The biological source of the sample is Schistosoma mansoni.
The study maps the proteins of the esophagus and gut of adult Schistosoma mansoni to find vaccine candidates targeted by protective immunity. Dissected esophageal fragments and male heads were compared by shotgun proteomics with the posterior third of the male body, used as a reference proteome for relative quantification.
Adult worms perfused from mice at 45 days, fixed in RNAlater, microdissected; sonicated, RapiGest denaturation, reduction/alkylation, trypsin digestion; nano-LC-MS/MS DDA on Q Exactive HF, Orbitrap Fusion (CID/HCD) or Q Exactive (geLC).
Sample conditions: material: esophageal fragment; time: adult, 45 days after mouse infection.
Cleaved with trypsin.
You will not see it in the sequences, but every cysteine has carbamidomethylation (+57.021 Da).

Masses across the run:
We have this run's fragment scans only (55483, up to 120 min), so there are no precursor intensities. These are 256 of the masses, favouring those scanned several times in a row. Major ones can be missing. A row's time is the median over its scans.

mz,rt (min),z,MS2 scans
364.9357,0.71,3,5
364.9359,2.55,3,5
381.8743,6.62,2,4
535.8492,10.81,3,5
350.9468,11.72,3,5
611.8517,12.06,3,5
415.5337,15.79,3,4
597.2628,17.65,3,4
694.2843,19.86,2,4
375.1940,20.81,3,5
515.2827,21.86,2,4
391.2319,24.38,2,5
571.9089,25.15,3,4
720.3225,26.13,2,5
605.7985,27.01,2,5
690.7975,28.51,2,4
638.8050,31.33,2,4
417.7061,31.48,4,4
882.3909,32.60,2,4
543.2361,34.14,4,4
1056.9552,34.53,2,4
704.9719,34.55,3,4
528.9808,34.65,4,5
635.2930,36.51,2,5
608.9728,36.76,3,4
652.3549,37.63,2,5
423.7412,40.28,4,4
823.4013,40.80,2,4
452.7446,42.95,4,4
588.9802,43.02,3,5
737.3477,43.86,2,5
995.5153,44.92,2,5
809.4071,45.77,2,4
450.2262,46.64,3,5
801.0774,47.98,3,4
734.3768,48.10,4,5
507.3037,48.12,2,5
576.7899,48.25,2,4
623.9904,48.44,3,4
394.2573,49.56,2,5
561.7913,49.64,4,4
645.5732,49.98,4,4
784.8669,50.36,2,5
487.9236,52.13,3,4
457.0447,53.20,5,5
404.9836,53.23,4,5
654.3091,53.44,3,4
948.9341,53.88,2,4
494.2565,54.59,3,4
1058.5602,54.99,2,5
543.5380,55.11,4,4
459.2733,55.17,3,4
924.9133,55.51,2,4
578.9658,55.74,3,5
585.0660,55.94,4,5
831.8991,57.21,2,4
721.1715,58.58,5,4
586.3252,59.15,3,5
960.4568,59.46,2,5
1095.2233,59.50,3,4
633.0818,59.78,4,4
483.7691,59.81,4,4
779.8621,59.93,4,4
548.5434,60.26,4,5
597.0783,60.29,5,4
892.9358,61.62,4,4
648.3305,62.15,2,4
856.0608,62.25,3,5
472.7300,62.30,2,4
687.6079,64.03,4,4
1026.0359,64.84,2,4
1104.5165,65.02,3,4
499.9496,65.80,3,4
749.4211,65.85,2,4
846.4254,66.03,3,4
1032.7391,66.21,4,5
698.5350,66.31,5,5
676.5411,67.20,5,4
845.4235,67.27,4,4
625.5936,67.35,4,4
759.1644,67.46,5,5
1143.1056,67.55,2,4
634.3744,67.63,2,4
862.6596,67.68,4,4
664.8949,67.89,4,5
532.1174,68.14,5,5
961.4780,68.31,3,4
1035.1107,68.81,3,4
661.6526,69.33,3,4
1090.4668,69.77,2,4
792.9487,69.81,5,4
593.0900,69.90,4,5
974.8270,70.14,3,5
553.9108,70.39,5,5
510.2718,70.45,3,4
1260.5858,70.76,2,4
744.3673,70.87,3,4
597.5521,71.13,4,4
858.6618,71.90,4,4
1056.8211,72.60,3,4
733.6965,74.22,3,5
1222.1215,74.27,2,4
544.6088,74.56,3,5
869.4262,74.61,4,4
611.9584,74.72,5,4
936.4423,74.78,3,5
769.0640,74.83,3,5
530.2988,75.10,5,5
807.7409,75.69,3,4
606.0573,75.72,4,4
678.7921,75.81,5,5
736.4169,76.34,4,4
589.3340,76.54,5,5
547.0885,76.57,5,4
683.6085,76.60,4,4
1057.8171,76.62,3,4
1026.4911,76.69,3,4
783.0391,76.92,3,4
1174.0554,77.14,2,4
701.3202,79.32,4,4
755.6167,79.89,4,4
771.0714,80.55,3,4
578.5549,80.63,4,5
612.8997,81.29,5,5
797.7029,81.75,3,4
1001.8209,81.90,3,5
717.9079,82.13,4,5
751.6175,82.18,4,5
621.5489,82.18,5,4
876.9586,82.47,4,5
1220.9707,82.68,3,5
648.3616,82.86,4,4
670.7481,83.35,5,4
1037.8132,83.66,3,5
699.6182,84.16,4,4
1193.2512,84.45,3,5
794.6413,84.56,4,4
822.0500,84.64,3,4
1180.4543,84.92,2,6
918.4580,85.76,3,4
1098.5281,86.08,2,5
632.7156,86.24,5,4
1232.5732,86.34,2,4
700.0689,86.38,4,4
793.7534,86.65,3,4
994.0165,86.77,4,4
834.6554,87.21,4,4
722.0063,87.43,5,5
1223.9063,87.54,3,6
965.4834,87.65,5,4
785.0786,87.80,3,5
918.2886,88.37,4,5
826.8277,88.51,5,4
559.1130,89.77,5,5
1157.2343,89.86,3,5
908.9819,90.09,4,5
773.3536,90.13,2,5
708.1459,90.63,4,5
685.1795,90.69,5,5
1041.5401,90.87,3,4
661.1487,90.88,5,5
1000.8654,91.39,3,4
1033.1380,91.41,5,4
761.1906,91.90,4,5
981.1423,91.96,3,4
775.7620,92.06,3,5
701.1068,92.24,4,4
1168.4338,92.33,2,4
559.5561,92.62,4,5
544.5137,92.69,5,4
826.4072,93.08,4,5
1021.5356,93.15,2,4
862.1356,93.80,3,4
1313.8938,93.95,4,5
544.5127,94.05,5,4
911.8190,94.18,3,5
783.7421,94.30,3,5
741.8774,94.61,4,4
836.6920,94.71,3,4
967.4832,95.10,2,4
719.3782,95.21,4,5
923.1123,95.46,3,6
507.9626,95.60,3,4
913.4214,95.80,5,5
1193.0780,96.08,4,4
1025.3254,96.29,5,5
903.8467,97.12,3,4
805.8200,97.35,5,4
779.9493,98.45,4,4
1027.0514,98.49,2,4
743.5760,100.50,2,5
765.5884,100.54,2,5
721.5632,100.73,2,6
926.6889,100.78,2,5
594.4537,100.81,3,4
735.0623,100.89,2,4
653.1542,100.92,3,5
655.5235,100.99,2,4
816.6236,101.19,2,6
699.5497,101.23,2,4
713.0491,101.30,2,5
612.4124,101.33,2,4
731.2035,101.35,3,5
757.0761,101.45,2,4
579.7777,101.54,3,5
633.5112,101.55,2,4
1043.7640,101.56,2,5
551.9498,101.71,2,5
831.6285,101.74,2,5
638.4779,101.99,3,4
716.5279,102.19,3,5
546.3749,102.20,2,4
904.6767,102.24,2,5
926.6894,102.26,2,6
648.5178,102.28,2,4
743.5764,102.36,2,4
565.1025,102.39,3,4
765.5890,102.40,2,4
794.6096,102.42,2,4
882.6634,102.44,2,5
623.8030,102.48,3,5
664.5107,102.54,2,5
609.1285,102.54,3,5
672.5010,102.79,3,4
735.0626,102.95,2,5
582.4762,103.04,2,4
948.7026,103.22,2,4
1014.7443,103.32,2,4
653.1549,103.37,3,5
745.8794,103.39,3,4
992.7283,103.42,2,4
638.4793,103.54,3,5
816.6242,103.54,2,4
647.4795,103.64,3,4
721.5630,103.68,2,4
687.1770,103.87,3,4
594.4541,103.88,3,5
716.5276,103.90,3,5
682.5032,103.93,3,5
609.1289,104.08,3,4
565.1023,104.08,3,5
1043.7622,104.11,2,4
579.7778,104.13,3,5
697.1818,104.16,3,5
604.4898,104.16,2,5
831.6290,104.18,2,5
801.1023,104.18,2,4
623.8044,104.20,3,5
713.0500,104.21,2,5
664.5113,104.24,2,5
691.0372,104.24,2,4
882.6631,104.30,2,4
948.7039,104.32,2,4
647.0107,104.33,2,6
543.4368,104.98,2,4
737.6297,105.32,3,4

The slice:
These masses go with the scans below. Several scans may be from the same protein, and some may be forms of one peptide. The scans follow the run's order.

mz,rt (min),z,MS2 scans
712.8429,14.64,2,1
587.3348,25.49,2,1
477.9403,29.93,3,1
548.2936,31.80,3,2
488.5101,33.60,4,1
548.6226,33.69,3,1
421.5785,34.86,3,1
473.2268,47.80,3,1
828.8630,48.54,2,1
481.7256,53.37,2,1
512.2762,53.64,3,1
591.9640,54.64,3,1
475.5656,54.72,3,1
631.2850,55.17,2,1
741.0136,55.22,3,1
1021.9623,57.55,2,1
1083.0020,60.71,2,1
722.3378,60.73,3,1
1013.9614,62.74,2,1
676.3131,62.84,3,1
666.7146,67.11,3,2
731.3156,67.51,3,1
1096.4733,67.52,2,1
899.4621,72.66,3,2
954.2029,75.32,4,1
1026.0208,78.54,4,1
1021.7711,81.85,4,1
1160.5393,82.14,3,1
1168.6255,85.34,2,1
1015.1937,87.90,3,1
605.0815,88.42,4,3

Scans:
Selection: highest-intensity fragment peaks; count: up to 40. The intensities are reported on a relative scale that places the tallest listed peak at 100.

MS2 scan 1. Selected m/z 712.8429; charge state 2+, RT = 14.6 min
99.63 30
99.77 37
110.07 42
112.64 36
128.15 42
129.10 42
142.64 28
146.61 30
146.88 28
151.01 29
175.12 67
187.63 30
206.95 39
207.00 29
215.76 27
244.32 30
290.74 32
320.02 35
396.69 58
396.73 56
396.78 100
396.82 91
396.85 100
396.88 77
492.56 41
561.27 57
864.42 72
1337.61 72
Fragment ions: 175.12: y1; 561.27: y4; 864.42: b7
Matches: {"FTDTRKDEQER": 0.60}
From: Tr-type G domain-containing protein (A0A5K4F8X9), if the peptide is right

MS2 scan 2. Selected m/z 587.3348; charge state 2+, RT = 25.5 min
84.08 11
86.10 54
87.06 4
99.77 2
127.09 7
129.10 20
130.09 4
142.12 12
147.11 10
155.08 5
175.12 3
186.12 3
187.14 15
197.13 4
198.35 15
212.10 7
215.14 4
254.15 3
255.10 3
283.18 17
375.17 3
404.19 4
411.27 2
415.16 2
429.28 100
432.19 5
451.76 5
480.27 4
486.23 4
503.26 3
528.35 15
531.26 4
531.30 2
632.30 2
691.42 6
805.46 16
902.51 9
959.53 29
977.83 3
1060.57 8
Fragment ions: 84.08: K-NH3 immonium; 86.10: L/I immonium; 87.06: N immonium; 127.09: int GP-CO; 129.10: y1-H2O; 130.09: y1-NH3; 147.11: y1; 155.08: int GP; 186.12: int GK; 187.14: a2; 197.13: b2-H2O; 212.10: int PN; 215.14: b2; 254.15: b3-H2O; 283.18: int PGK; 375.17: int PNY; 411.27: y4-H2O; 429.28: y4; 432.19: int GPNY; 451.76: y8(2+); 480.27: y9(2+); 528.35: y5; 691.42: y6; 805.46: y7; 902.51: y8; 959.53: y9; 1060.57: y10
Matches: {"ITGPNYVPGKK": 0.99}
From: Tr-type G domain-containing protein (A0A5K4F8X9)

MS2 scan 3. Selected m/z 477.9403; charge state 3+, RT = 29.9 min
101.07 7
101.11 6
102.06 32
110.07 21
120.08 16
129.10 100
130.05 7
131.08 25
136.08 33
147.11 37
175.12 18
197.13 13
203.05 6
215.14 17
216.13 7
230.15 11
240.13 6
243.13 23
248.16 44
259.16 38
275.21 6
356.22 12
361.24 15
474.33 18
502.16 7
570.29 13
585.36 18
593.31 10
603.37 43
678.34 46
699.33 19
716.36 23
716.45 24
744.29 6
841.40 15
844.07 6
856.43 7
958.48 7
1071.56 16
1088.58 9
Fragment ions: 101.07: Q immonium; 101.11: a1; 102.06: E immonium; 129.10: y1-H2O; 147.11: y1; 216.13: b2; 230.15: y2-H2O; 248.16: y2; 356.22: int IEL; 361.24: y3; 474.33: y4; 570.29: b5-H2O; 585.36: y5-H2O; 603.37: y5; 699.33: b6-NH3; 716.36: b6; 716.45: y6; 958.48: b8; 1071.56: b9; 1088.58: y9
Matches: {"KSKDEQIELLTK": 0.99}
From: Tr-type G domain-containing protein (A0A5K4F8X9)

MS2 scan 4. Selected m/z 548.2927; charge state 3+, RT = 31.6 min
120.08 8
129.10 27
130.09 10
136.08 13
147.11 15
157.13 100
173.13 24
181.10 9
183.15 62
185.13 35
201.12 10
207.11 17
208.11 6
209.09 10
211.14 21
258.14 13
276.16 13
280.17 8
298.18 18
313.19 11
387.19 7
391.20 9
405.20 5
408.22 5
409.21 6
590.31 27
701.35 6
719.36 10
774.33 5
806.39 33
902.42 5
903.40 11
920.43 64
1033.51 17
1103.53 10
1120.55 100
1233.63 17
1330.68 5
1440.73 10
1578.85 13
Fragment ions: 129.10: y1-H2O; 130.09: y1-NH3; 147.11: y1; 157.13: a2; 173.13: int IS-CO; 183.15: int PI-CO; 185.13: b2; 201.12: int IS; 211.14: int PI; 258.14: y2-H2O; 276.16: y2; 280.17: int PIS-H2O; 298.18: int PIS; 313.19: b3; 387.19: y3-H2O; 405.20: y3; 590.31: y5; 701.35: y6-H2O; 719.36: y6; 806.39: y7; 902.42: y8-H2O; 903.40: y8-NH3; 920.43: y8; 1033.51: y9; 1103.53: y10-NH3; 1120.55: y10; 1233.63: y11; 1330.68: y12; 1440.73: y13-H2O
Matches: {"AIQPISINSEGKEEK": 0.99}
From: Tr-type G domain-containing protein (A0A5K4F8X9)

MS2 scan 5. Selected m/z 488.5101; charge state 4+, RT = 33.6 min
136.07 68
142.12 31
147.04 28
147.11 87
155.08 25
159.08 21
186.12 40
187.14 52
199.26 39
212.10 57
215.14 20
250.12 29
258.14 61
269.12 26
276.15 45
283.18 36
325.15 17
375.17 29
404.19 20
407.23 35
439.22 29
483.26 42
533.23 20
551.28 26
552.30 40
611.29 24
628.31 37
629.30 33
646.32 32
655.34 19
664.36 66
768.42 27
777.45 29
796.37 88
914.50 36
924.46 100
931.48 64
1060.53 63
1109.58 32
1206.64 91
Compared with scan 2, this peptide measures about 777.36 Da heavier. Recurring here: that scan's b2 and y1. Shifted by that mass: scan 2's y4 to 1206.64 (y10 here).
Fragment ions: 147.11: y1; 155.08: int GP; 159.08: int TG; 186.12: int GK; 187.14: a2; 212.10: int PN; 215.14: b2; 258.14: y2-H2O; 269.12: int GPN; 276.15: y2; 283.18: int PGK; 375.17: int PNY; 439.22: y3; 483.26: b5; 552.30: y4; 628.31: b6-H2O; 629.30: b6-NH3; 646.32: b6; 655.34: int PGKKED; 796.37: y6; 924.46: y7; 1109.58: y9; 1206.64: y10
Matches: {"ITGPNYVPGKKEDLYEK": 0.99}
From: Tr-type G domain-containing protein (A0A5K4F8X9)
Probable second peptide in the scan: YGDSQHIIGSPYK, 3+, precursor 488.91. Ions: 407.23: y3; 551.28: y5; 664.36: y6; 777.45: y7

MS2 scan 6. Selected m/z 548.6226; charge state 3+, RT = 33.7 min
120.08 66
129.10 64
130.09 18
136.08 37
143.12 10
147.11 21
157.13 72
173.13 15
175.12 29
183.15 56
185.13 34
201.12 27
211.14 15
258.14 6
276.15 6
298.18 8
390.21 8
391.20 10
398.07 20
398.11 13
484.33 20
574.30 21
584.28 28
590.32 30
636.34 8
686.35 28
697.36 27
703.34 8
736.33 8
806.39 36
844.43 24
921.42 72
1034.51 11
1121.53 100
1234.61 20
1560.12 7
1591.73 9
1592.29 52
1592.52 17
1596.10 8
Compared with scan 4, the neutral mass is about 0.99 Da heavier. Shared peaks include scan 4's b2, y1, y2, y5 and y7. Moved by the same mass: scan 4's y8 to 921.42, y9 to 1034.51, y10 to 1121.53, y11 to 1234.61.
Fragment ions: 129.10: y1-H2O; 130.09: y1-NH3; 147.11: y1; 157.13: a2; 185.13: b2; 258.14: y2-H2O; 276.15: y2; 298.18: int PIS; 590.32: y5; 806.39: y7; 921.42: y8; 1034.51: y9; 1121.53: y10; 1234.61: y11
Matches: {"AIQPISIN[Deamidated]SEGKEEK": 0.99}
From: Tr-type G domain-containing protein (A0A5K4F8X9)

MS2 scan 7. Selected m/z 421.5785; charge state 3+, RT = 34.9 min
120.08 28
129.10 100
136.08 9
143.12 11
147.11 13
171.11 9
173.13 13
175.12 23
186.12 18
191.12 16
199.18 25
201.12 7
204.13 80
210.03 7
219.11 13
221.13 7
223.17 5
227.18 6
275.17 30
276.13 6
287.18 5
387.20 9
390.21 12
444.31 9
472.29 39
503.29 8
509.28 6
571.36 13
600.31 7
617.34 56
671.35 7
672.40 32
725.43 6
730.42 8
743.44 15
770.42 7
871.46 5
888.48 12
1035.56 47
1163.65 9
Fragment ions: 120.08: F immonium; 175.12: y1; 287.18: y4(2+); 444.31: y3; 509.28: y8-H2O(2+); 671.35: y5-NH3; 770.42: y6-NH3; 871.46: y7-NH3; 888.48: y7; 1035.56: y8; 1163.65: y9
Matches: {"VKFTVDELRR": 0.99}
From: Tr-type G domain-containing protein (A0A5K4F8X9)

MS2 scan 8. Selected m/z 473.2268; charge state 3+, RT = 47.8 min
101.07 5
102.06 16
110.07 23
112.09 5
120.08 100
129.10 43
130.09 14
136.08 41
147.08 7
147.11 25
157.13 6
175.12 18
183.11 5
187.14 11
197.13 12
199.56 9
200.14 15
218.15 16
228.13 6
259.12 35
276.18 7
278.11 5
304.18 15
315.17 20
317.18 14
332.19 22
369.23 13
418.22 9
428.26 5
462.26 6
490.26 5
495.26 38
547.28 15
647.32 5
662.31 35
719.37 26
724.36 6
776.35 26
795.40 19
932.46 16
Fragment ions: 112.09: R-NH3 immonium; 120.08: F immonium; 129.10: y1-H2O; 130.09: y1-NH3; 136.08: Y immonium; 147.11: y1; 200.14: y2-H2O; 218.15: y2; 276.18: a2; 278.11: int YN; 304.18: b2; 315.17: y3-NH3; 332.19: y3; 462.26: a3; 490.26: b3; 495.26: y4; 547.28: b4; 662.31: b5; 776.35: b6
Matches: {"RFWGDNFYNAK": 0.99}
From: Tr-type G domain-containing protein (A0A5K4F8X9)

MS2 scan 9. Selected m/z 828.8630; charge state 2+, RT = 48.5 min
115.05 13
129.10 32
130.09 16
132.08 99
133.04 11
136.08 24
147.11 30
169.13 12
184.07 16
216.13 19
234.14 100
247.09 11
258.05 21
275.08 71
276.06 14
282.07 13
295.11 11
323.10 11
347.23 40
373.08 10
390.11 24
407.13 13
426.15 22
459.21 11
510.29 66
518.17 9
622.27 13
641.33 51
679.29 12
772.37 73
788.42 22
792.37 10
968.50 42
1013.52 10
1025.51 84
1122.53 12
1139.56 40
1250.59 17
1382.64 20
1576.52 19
Fragment ions: 129.10: y1-H2O; 130.09: y1-NH3; 133.04: C(cam) immonium; 136.08: Y immonium; 147.11: y1; 216.13: y2-H2O; 234.14: y2; 247.09: a2; 258.05: b2-NH3; 275.08: b2; 276.06: int CD; 295.11: int MY; 347.23: y3; 373.08: b3-NH3; 390.11: b3; 426.15: int MMY; 459.21: int PVMM; 510.29: y4; 518.17: b4; 622.27: int PVMMY; 641.33: y5; 772.37: y6; 968.50: y8; 1025.51: y9; 1122.53: y10-NH3; 1139.56: y10; 1250.59: y11-NH3; 1382.64: y12
Matches: {"NCDQNGPVMMYISK": 0.99}
From: Tr-type G domain-containing protein (A0A5K4F8X9)

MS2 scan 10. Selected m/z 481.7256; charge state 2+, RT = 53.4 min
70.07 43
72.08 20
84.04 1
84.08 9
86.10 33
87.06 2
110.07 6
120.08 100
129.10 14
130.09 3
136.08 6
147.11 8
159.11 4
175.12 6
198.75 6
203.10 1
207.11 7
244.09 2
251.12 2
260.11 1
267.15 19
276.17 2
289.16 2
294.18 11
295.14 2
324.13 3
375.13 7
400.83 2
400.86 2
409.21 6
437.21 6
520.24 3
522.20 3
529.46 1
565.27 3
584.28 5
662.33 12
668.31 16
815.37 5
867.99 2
Fragment ions: 84.04: Q-NH3 immonium; 84.08: K-NH3 immonium; 120.08: F immonium; 129.10: y1-H2O; 130.09: y1-NH3; 147.11: y1; 244.09: int QD; 260.11: int MQ; 267.15: a2; 276.17: y2-H2O; 294.18: y2; 295.14: b2; 375.13: int MQD; 409.21: y3; 520.24: y4-NH3; 522.20: int FMQD; 668.31: y5; 815.37: y6
Matches: {"FFMQDFK": 0.99}
From: Vacuolar proton pump subunit B (G4LWA8)

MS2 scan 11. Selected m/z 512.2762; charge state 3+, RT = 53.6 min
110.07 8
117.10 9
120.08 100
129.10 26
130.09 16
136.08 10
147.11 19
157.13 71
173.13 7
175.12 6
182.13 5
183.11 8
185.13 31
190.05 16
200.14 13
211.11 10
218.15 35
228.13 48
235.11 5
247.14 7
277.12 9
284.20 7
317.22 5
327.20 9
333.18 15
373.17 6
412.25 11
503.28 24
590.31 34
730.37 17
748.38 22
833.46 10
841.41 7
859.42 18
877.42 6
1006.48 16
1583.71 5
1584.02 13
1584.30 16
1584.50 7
Fragment ions: 120.08: F immonium; 129.10: y1-H2O; 130.09: y1-NH3; 147.11: y1; 157.13: a2; 185.13: b2; 200.14: y2-H2O; 218.15: y2; 228.13: int VQ; 247.14: int VF; 277.12: int FE; 284.20: b3; 327.20: int VQV; 333.18: y3; 373.17: int SGID; 412.25: b4; 503.28: y5; 590.31: y6; 730.37: y8-H2O; 748.38: y8; 859.42: y9-H2O; 877.42: y9; 1006.48: y10-H2O
Matches: {"AIVQVFEGTSGIDAK": 0.99}
From: Vacuolar proton pump subunit B (G4LWA8)

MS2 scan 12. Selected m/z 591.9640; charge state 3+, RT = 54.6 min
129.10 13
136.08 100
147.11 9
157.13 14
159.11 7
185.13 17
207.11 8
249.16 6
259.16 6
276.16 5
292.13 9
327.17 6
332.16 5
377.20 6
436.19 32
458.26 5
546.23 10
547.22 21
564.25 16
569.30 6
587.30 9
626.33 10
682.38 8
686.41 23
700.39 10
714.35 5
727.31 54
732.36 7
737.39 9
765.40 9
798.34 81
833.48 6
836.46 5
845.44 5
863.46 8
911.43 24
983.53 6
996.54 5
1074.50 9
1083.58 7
Fragment ions: 129.10: y1-H2O; 136.08: Y immonium; 147.11: y1; 157.13: a2; 185.13: b2; 276.16: y2; 292.13: int YQ; 436.19: y3; 546.23: y4-H2O; 547.22: y4-NH3; 564.25: y4; 682.38: b7-H2O; 700.39: b7; 727.31: y5; 798.34: y6; 845.44: b8-H2O; 863.46: b8; 911.43: y7; 1074.50: y8
Matches: {"IALTTAEYLAYQCEK": 0.99}
From: Vacuolar proton pump subunit B (G4LWA8)

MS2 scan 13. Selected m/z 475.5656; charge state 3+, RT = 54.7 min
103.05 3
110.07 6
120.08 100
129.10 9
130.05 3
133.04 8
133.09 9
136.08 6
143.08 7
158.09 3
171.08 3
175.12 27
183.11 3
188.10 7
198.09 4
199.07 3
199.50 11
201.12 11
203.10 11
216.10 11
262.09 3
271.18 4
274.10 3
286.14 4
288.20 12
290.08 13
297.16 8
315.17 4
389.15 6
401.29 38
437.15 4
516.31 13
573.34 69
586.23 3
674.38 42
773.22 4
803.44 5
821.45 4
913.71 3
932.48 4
Fragment ions: 120.08: F immonium; 133.04: C(cam) immonium; 158.09: y1-NH3; 175.12: y1; 183.11: int TV-H2O; 188.10: a2; 198.09: b2-H2O; 199.07: b2-NH3; 201.12: int TV; 216.10: b2; 262.09: int CE-CO; 271.18: y2-NH3; 274.10: int TGD; 286.14: int GDI; 288.20: y2; 290.08: int CE; 297.16: b3-H2O; 315.17: b3; 389.15: int VCE; 401.29: y3; 437.15: int CEF; 516.31: y4; 573.34: y5; 586.23: b5-H2O; 674.38: y6; 803.44: y7-H2O; 821.45: y7; 932.48: y8-H2O
Matches: {"NTVCEFTGDILR": 0.99}
From: Vacuolar proton pump subunit B (G4LWA8)

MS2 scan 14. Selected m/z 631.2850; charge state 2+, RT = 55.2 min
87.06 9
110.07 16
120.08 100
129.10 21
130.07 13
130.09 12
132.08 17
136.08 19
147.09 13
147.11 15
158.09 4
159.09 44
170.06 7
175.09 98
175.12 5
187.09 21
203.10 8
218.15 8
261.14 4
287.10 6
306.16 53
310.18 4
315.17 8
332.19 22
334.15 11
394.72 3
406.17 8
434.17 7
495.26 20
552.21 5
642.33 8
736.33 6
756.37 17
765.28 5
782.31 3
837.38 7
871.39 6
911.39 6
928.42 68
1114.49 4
Against scan 8, the neutral mass is about 156.10 Da lighter. Shared peaks include that scan's y1, y2, y3 and y4. Shifted by that mass: that scan's b3 to 334.15 (b2 here).
Fragment ions: 87.06: N immonium; 120.08: F immonium; 129.10: y1-H2O; 130.09: y1-NH3; 136.08: Y immonium; 147.11: y1; 159.09: W immonium; 218.15: y2; 287.10: int GDN; 306.16: a2; 315.17: y3-NH3; 332.19: y3; 334.15: b2; 434.17: int GDNF; 495.26: y4; 642.33: y5; 756.37: y6; 871.39: y7; 911.39: y8-NH3; 928.42: y8; 1114.49: y9
Matches: {"FWGDNFYNAK": 0.99}
From: Tr-type G domain-containing protein (A0A5K4F8X9)

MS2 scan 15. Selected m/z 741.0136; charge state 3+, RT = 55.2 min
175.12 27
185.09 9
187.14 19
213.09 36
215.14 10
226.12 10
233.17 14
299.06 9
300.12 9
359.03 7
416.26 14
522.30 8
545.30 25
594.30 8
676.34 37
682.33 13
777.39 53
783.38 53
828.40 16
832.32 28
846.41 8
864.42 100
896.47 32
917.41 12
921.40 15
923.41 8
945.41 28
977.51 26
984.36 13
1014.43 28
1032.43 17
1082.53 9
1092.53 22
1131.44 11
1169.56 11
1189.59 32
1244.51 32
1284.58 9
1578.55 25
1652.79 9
Fragment ions: 175.12: y1; 185.09: int SP; 213.09: int PD; 233.17: a2; 300.12: int SPD; 416.26: y3; 545.30: y4; 676.34: y5; 777.39: y6; 832.32: b7; 846.41: y7-H2O; 864.42: y7; 917.41: a8; 945.41: b8; 977.51: y8; 1014.43: b9-H2O; 1032.43: b9; 1092.53: y9; 1189.59: y10; 1244.51: b11
Matches: {"IFCCHGGLSPDLSTMEQIR": 0.99}
From: Serine/threonine-protein phosphatase (Q3ZFF5)
Probable second peptide in the scan: LTINKPGTLDSGEITCFVTR, 3+, precursor 741.39. Ions: 215.14: b2; 522.30: y4; 682.33: y5; 783.38: y6; 896.47: y7; 1082.53: y9; 1169.56: y10; 1652.79: y15

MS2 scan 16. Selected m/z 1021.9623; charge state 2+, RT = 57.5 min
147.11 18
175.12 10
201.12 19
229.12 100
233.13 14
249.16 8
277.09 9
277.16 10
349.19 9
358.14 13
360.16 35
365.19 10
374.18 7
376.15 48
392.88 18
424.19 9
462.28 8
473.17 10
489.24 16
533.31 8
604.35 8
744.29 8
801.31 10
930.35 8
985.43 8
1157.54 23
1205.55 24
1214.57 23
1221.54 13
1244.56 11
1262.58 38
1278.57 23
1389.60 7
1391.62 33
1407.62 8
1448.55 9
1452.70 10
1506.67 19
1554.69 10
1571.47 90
Fragment ions: 147.11: y1; 201.12: a2; 229.12: b2; 249.16: int LY-CO; 277.09: int EM[Oxidation]; 277.16: int LY; 349.19: y3; 358.14: b3-H2O; 376.15: b3; 424.19: int M[Oxidation]LY; 462.28: y4; 473.17: int PMED; 489.24: b4; 533.31: y5; 604.35: y6; 1205.55: y11; 1244.56: y12-H2O; 1262.58: y12; 1391.62: y13; 1554.69: y14
Matches: {"VEM[Oxidation]LYEGPMEDEAAIAMK": 0.99}
From: Tr-type G domain-containing protein (A0A5K4F8X9)

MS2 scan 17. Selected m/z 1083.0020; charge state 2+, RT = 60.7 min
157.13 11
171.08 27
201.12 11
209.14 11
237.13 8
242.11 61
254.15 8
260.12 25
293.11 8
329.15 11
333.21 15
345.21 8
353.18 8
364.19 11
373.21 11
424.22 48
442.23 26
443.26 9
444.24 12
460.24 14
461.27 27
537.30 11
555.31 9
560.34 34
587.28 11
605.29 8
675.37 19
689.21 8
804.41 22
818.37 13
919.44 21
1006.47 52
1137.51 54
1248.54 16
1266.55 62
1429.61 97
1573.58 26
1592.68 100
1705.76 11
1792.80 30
Fragment ions: 171.08: b2-H2O; 201.12: int IS; 242.11: b3-H2O; 260.12: b3; 293.11: int YE; 333.21: y3; 345.21: a4; 364.19: int SLY; 373.21: b4; 442.23: b5-H2O; 443.26: y4-H2O; 444.24: y4-NH3; 460.24: b5; 461.27: y4; 555.31: b6-H2O; 560.34: y5; 675.37: y6; 804.41: y7; 919.44: y8; 1006.47: y9; 1137.51: y10; 1248.54: y11-H2O; 1266.55: y11; 1429.61: y12; 1592.68: y13; 1705.76: y14; 1792.80: y15
Matches: {"STAISLYYEMSDEDVQSVK": 0.99}
From: Tr-type G domain-containing protein (A0A5K4F8X9)

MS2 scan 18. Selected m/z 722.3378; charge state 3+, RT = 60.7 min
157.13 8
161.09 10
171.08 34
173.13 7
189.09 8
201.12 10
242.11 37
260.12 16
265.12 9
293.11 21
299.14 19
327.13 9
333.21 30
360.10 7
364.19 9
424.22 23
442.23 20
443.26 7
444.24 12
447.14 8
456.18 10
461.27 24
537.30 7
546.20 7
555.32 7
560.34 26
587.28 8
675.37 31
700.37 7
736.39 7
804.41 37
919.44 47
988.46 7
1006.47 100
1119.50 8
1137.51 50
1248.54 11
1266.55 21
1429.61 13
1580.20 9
The same neutral mass as scan 17, at another charge and at about the same time. The peaks in common include scan 17's y5, y6, y7, y8, y9, y10, y11 and y12.
Fragment ions: 161.09: a2; 171.08: b2-H2O; 173.13: int IS-CO; 189.09: b2; 201.12: int IS; 242.11: b3-H2O; 260.12: b3; 265.12: int YE-CO; 293.11: int YE; 299.14: int YY-CO; 327.13: int YY; 333.21: y3; 360.10: int DED; 364.19: int SLY; 442.23: b5-H2O; 443.26: y4-H2O; 444.24: y4-NH3; 447.14: int SDED; 456.18: int YYE; 461.27: y4; 555.32: b6-H2O; 560.34: y5; 675.37: y6; 736.39: b7; 804.41: y7; 919.44: y8; 988.46: y9-H2O; 1006.47: y9; 1119.50: y10-H2O; 1137.51: y10; 1248.54: y11-H2O; 1266.55: y11; 1429.61: y12
Matches: {"STAISLYYEMSDEDVQSVK": 0.99}
From: Tr-type G domain-containing protein (A0A5K4F8X9)

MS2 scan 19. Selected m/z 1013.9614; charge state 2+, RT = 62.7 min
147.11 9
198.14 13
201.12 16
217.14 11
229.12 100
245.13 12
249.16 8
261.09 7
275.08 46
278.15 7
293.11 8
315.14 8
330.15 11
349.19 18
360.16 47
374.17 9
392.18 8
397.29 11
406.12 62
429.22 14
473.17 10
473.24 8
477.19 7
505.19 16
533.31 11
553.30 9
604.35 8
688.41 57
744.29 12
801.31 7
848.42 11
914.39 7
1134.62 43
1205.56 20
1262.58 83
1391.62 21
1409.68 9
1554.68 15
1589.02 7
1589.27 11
Relative to scan 16, this peptide measures about 16.00 Da lighter. Recurring here: scan 16's y1, y3, y5, y6, y11, y12, y13 and y14. Shifted by that mass: scan 16's b3 to 360.16, b4 to 473.24.
Fragment ions: 147.11: y1; 201.12: a2; 217.14: int ML-CO; 229.12: b2; 245.13: int ML; 261.09: int EM; 278.15: y2; 293.11: int YE; 349.19: y3; 360.16: b3; 374.17: int EML; 473.17: int PMED; 473.24: b4; 533.31: y5; 604.35: y6; 848.42: y8; 1205.56: y11; 1262.58: y12; 1391.62: y13; 1554.68: y14
Matches: {"VEMLYEGPMEDEAAIAMK": 0.99}
From: Tr-type G domain-containing protein (A0A5K4F8X9)

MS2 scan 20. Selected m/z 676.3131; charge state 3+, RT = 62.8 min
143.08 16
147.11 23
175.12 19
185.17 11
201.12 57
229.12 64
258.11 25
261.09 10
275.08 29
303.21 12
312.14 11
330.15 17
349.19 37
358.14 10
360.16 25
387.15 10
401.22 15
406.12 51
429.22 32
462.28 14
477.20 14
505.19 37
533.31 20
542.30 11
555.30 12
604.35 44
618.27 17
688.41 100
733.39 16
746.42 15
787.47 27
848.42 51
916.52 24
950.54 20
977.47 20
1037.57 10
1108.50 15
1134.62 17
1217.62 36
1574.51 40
The same neutral mass as scan 19, in a different charge state and at about the same time. Recurring here: that scan's b2, b3, y1, y3, y5, y6 and y8.
Fragment ions: 147.11: y1; 201.12: a2; 229.12: b2; 349.19: y3; 358.14: int PME; 360.16: b3; 387.15: int DEAA; 462.28: y4; 533.31: y5; 604.35: y6; 733.39: y7; 848.42: y8; 977.47: y9; 1108.50: y10
Matches: {"VEMLYEGPMEDEAAIAMK": 0.99}
From: Tr-type G domain-containing protein (A0A5K4F8X9)

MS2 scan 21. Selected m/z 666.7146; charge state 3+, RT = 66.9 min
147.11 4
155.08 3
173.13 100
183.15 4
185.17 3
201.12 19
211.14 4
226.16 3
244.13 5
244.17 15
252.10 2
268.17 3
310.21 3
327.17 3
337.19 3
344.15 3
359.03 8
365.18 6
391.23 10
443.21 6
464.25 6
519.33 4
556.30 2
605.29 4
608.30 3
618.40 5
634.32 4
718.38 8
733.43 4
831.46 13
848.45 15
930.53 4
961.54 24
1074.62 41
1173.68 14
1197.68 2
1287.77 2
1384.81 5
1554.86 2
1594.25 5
Fragment ions: 147.11: y1; 155.08: int GP; 173.13: a2; 183.15: int PL-CO; 201.12: b2; 211.14: int PL; 226.16: y2-H2O; 244.13: int VSG; 244.17: y2; 268.17: int GPL; 310.21: int PLV; 327.17: b4-H2O; 344.15: int LDD; 391.23: y3; 443.21: int LDDV; 519.33: y4; 618.40: y5; 733.43: y6; 848.45: y7; 961.54: y8; 1074.62: y9; 1173.68: y10
Matches: {"TVSGVNGPLVILDDVKFPK": 0.99}
From: Vacuolar proton pump subunit B (G4LWA8)

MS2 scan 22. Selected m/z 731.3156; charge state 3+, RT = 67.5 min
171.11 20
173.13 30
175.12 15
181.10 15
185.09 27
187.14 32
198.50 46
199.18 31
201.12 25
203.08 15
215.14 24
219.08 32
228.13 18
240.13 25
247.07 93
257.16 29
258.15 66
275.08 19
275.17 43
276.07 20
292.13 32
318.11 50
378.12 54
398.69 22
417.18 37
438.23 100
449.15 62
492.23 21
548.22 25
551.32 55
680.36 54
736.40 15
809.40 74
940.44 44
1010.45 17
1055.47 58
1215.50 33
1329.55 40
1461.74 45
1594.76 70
Fragment ions: 171.11: int AV; 173.13: int VT-CO; 187.14: int TL-CO; 201.12: int VT; 203.08: int MA; 215.14: int TL; 219.08: a2; 228.13: int LN; 247.07: b2; 257.16: y2-H2O; 258.15: y2-NH3; 275.08: int NC; 275.17: y2; 276.07: int CD; 292.13: int YQ; 318.11: int DMA; 378.12: b3; 417.18: int DMAV; 438.23: y3; 449.15: b4; 548.22: b5; 551.32: y4; 680.36: y5; 809.40: y6; 940.44: y7; 1055.47: y8; 1215.50: y9; 1329.55: y10
Matches: {"MDMAVTTLNCDMEELYQK": 0.99}
From: Tr-type G domain-containing protein (A0A5K4F8X9)

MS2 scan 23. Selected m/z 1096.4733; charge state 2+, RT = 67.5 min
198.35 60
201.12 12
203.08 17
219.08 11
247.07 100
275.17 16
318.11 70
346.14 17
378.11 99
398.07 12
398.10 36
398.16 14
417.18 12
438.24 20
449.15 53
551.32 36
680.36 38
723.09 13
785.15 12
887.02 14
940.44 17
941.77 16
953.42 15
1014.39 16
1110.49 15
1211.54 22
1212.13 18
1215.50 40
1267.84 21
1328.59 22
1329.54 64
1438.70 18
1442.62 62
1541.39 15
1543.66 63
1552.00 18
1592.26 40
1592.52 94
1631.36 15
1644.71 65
The same neutral mass as scan 22, at another charge and at about the same time. Recurring here: scan 22's b4, y2, y3, y4, y5, y7, y9 and y10.
Fragment ions: 201.12: int VT; 203.08: int MA; 219.08: a2; 247.07: b2; 275.17: y2; 318.11: int DMA; 378.11: b3; 417.18: int DMAV; 438.24: y3; 449.15: b4; 551.32: y4; 680.36: y5; 940.44: y7; 1215.50: y9; 1329.54: y10; 1442.62: y11; 1543.66: y12; 1644.71: y13
Matches: {"MDMAVTTLNCDMEELYQK": 0.99}
From: Tr-type G domain-containing protein (A0A5K4F8X9)

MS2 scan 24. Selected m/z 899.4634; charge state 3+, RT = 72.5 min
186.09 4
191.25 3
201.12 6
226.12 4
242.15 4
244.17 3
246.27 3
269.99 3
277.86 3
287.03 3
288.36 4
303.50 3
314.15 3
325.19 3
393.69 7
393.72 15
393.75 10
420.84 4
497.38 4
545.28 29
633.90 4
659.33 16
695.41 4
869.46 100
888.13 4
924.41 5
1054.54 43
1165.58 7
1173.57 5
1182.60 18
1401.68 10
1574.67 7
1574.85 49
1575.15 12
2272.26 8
Fragment ions: 186.09: int QG; 226.12: b2-H2O; 242.15: int IQ; 314.15: int QGQ; 325.19: int PIN; 545.28: y4; 659.33: y5; 695.41: b7; 869.46: y7; 1054.54: y9; 1165.58: y10-NH3; 1173.57: b11; 1182.60: y10; 1401.68: b13
Matches: {"DKGPAILAEDYLDIQGQPINPWSR": 0.90}
From: Vacuolar proton pump subunit B (G4LWA8)

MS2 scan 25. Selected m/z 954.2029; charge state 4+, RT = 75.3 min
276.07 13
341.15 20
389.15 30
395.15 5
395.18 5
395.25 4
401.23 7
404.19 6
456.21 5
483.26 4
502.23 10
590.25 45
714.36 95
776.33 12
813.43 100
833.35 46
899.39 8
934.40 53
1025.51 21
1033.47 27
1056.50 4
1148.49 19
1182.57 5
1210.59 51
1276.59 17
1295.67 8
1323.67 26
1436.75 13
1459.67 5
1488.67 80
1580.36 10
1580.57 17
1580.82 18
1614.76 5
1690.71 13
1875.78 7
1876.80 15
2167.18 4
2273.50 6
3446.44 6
Fragment ions: 276.07: int CD; 341.15: int PDQ; 389.15: int LCD; 401.23: b3; 404.19: y3; 456.21: int DPDK; 502.23: int LLCD; 590.25: y5; 714.36: b6; 776.33: y6; 813.43: b7; 833.35: y7; 934.40: y8; 1025.51: b9; 1033.47: y9; 1148.49: y10; 1210.59: b11; 1276.59: y11; 1295.67: a12; 1323.67: b12; 1436.75: b13; 1488.67: y13; 1690.71: y15; 1876.80: y16
Matches: {"IMRPTDVPDQGLLCDLLWSDPDKDVTGWGENDR": 0.99}
From: Serine/threonine-protein phosphatase (Q3ZFF5)

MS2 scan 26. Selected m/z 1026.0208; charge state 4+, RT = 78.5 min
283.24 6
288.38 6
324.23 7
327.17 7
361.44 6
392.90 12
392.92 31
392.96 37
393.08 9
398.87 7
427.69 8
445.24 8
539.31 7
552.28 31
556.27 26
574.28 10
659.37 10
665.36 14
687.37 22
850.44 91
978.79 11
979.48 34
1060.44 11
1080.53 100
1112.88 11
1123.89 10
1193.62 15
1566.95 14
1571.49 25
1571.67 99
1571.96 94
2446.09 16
Fragment ions: 324.23: int IPI; 327.17: b4-H2O; 552.28: y4; 556.27: b6-H2O; 574.28: b6; 659.37: a7; 665.36: y5; 687.37: b7; 850.44: y7; 979.48: y8; 1080.53: y9; 1193.62: y10
Matches: {"SGSITQIPILTM[Oxidation]PNDDITHPIPDLTGYITEGQIYVDR via the M+1 peak": 0.25, "SGSITQIPILTMPNDDITHPIP[Oxidation]DLTGYITEGQIYVDR via the M+1 peak": 0.05, "SGSITQIP[Oxidation]ILTMPNDDITHPIPDLTGYITEGQIYVDR via the M+1 peak": 0.05, "SGSITQIPILTMP[Oxidation]NDDITHPIPDLTGYITEGQIYVDR via the M+1 peak": 0.05}
From: Vacuolar proton pump subunit B (G4LWA8), if the peptide is right

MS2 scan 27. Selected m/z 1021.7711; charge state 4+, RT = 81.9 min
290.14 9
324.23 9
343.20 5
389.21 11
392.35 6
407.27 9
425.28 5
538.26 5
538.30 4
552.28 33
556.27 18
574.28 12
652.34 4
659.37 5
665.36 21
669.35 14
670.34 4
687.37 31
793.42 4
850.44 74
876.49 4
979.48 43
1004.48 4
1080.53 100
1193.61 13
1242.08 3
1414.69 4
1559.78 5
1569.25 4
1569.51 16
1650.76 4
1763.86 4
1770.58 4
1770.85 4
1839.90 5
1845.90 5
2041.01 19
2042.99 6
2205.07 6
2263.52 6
Fragment ions: 324.23: int IPI; 343.20: int ITQ; 389.21: y3; 425.28: int PILT; 552.28: y4; 556.27: b6-H2O; 574.28: b6; 659.37: a7; 665.36: y5; 669.35: b7-H2O; 670.34: b7-NH3; 687.37: b7; 793.42: y6; 850.44: y7; 979.48: y8; 1080.53: y9; 1193.61: y10; 1839.90: y16
Matches: {"SGSITQIPILTMPNDDITHPIPDLTGYITEGQIYVDR": 0.90}
From: Vacuolar proton pump subunit B (G4LWA8)

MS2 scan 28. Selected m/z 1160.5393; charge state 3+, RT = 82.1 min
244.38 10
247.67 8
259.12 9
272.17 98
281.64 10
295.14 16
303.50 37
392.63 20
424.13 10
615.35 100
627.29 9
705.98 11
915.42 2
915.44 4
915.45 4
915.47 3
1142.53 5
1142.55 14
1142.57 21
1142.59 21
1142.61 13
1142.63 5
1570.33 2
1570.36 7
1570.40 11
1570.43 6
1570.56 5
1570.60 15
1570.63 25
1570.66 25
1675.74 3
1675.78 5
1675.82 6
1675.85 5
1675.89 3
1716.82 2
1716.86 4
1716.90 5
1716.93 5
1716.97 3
Fragment ions: 295.14: b2; 615.35: y5; 915.45: y8; 1142.57: y10; 1675.85: y14
Matches: {"FFMQDFKENGSMENVCLFLNLANDPTIER": 0.60}
From: Vacuolar proton pump subunit B (G4LWA8), if the peptide is right

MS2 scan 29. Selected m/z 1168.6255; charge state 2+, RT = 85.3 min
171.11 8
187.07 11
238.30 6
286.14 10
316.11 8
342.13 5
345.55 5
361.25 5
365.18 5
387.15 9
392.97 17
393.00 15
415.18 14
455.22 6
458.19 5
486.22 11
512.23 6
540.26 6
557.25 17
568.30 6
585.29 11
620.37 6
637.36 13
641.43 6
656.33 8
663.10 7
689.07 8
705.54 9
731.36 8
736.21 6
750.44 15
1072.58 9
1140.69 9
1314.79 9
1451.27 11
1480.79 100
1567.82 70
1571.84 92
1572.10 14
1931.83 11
Fragment ions: 171.11: b2; 286.14: int VGE; 316.11: int GEE; 342.13: int PED; 361.25: y3; 387.15: int GEEA; 415.18: int VGEE; 455.22: int PEDL; 568.30: int PEDLL; 585.29: b6; 637.36: y5; 656.33: b7; 731.36: int PEDLLY; 750.44: y6; 1480.79: y12; 1567.82: y13
Matches: {"AVVGEEALSPEDLLYLEFLTK": 0.90}
From: Vacuolar proton pump subunit B (G4LWA8)

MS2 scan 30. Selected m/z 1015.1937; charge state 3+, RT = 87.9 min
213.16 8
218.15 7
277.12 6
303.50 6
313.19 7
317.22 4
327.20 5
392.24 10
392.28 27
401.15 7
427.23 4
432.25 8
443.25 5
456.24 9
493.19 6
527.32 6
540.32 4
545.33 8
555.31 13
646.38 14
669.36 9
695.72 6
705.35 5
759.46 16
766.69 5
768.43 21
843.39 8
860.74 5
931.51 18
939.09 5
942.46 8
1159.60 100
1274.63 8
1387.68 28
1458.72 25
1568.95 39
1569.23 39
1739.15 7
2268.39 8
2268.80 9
Fragment ions: 213.16: b2; 218.15: y2; 277.12: int EF; 313.19: int VNV; 317.22: y3; 327.20: int NVI; 401.15: int PMGD; 427.23: int NVNV; 432.25: y4; 443.25: int IISE; 456.24: b4; 493.19: int SEFE; 527.32: y5-H2O; 545.33: y5; 555.31: b5; 646.38: y6; 669.36: b6; 759.46: y7; 768.43: b7; 931.51: y9; 1159.60: y11; 1387.68: y13; 1458.72: y14
Matches: {"VIENVNVIISEFEVANNPMGDLTLDVAK": 0.99}
From: Tr-type G domain-containing protein (A0A5K4F8X9)

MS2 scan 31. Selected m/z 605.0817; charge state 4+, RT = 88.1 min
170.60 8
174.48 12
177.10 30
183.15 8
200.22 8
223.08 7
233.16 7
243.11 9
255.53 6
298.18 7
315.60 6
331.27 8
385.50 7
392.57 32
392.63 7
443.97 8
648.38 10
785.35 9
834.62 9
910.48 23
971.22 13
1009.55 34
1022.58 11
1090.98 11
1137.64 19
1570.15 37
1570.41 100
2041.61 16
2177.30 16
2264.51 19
Fragment ions: 177.10: a2; 298.18: int LSP; 648.38: y5; 910.48: y7; 1009.55: y8; 1137.64: y9
Matches: {"GFNQFILSPIYKVFDTIMRK": 0.60}
From: Tr-type G domain-containing protein (A0A5K4F8X9), if the peptide is right

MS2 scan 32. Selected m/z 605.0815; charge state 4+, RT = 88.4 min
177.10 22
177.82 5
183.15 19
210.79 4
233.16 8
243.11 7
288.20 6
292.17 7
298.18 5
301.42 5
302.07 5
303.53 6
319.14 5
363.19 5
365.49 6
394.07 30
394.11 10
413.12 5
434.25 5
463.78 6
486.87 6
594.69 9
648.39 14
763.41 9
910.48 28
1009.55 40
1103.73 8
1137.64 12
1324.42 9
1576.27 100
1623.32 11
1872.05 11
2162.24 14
Fragment ions: 177.10: a2; 319.14: b3; 434.25: y3; 648.39: y5; 763.41: y6; 910.48: y7; 1009.55: y8; 1137.64: y9
Matches: {"GFNQFILSPIYKVFDTIMRK": 0.90}
From: Tr-type G domain-containing protein (A0A5K4F8X9)

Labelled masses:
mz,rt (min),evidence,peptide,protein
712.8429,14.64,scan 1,FTDTRKDEQER (uncertain),"Tr-type G domain-containing protein (A0A5K4F8X9), if the peptide is right"
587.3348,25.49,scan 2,ITGPNYVPGKK,Tr-type G domain-containing protein (A0A5K4F8X9)
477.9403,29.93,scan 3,KSKDEQIELLTK,Tr-type G domain-containing protein (A0A5K4F8X9)
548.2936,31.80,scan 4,AIQPISINSEGKEEK,Tr-type G domain-containing protein (A0A5K4F8X9)
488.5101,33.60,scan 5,ITGPNYVPGKKEDLYEK,Tr-type G domain-containing protein (A0A5K4F8X9)
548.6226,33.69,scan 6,AIQPISIN[Deamidated]SEGKEEK,Tr-type G domain-containing protein (A0A5K4F8X9)
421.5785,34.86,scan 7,VKFTVDELRR,Tr-type G domain-containing protein (A0A5K4F8X9)
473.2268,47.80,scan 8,RFWGDNFYNAK,Tr-type G domain-containing protein (A0A5K4F8X9)
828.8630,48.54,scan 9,NCDQNGPVMMYISK,Tr-type G domain-containing protein (A0A5K4F8X9)
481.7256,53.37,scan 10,FFMQDFK,Vacuolar proton pump subunit B (G4LWA8)
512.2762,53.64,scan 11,AIVQVFEGTSGIDAK,Vacuolar proton pump subunit B (G4LWA8)
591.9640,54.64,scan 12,IALTTAEYLAYQCEK,Vacuolar proton pump subunit B (G4LWA8)
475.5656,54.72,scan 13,NTVCEFTGDILR,Vacuolar proton pump subunit B (G4LWA8)
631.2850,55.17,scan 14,FWGDNFYNAK,Tr-type G domain-containing protein (A0A5K4F8X9)
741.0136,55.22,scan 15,IFCCHGGLSPDLSTMEQIR,Serine/threonine-protein phosphatase (Q3ZFF5)
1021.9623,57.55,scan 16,VEM[Oxidation]LYEGPMEDEAAIAMK,Tr-type G domain-containing protein (A0A5K4F8X9)
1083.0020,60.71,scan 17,STAISLYYEMSDEDVQSVK,Tr-type G domain-containing protein (A0A5K4F8X9)
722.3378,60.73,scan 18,STAISLYYEMSDEDVQSVK,Tr-type G domain-containing protein (A0A5K4F8X9)
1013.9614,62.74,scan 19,VEMLYEGPMEDEAAIAMK,Tr-type G domain-containing protein (A0A5K4F8X9)
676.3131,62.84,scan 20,VEMLYEGPMEDEAAIAMK,Tr-type G domain-containing protein (A0A5K4F8X9)
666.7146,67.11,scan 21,TVSGVNGPLVILDDVKFPK,Vacuolar proton pump subunit B (G4LWA8)
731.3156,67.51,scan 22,MDMAVTTLNCDMEELYQK,Tr-type G domain-containing protein (A0A5K4F8X9)
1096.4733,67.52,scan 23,MDMAVTTLNCDMEELYQK,Tr-type G domain-containing protein (A0A5K4F8X9)
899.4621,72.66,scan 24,DKGPAILAEDYLDIQGQPINPWSR,Vacuolar proton pump subunit B (G4LWA8)
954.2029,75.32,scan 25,IMRPTDVPDQGLLCDLLWSDPDKDVTGWGENDR,Serine/threonine-protein phosphatase (Q3ZFF5)
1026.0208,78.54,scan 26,SGSITQIPILTM[Oxidation]PNDDITHPIPDLTGYITEGQIYVDR via the M+1 peak (only a guess),"Vacuolar proton pump subunit B (G4LWA8), if the peptide is right"
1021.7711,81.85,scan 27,SGSITQIPILTMPNDDITHPIPDLTGYITEGQIYVDR,Vacuolar proton pump subunit B (G4LWA8)
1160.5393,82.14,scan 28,FFMQDFKENGSMENVCLFLNLANDPTIER (uncertain),"Vacuolar proton pump subunit B (G4LWA8), if the peptide is right"
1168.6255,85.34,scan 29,AVVGEEALSPEDLLYLEFLTK,Vacuolar proton pump subunit B (G4LWA8)
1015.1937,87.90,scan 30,VIENVNVIISEFEVANNPMGDLTLDVAK,Tr-type G domain-containing protein (A0A5K4F8X9)
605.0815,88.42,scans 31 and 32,GFNQFILSPIYKVFDTIMRK,Tr-type G domain-containing protein (A0A5K4F8X9)

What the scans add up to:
- Scans 2, 3, 4, 5, 6, 7, 8, 9, 14, 16, 17, 18, 19, 20, 22, 23, 30 and 32: 13 peptides of Tr-type G domain-containing protein (A0A5K4F8X9). These scans cover residues 2-11, 72-105, 169-186, 190-217, 254-264, 280-310, 361-392 and 421-437 of its 850 residues. Scans 1 and 31 may belong here too.
- Scans 10, 11, 12, 13, 21, 24, 27 and 29: 8 peptides of Vacuolar proton pump subunit B (G4LWA8). These scans cover residues 28-46, 73-99, 119-142, 223-229, 257-271, 325-361 and 417-437 of its 486 residues. Scans 26 and 28 may belong here too.
- Scans 15 and 25: 2 peptides of Serine/threonine-protein phosphatase (Q3ZFF5). These scans cover residues 169-187 and 189-221 of its 327 residues.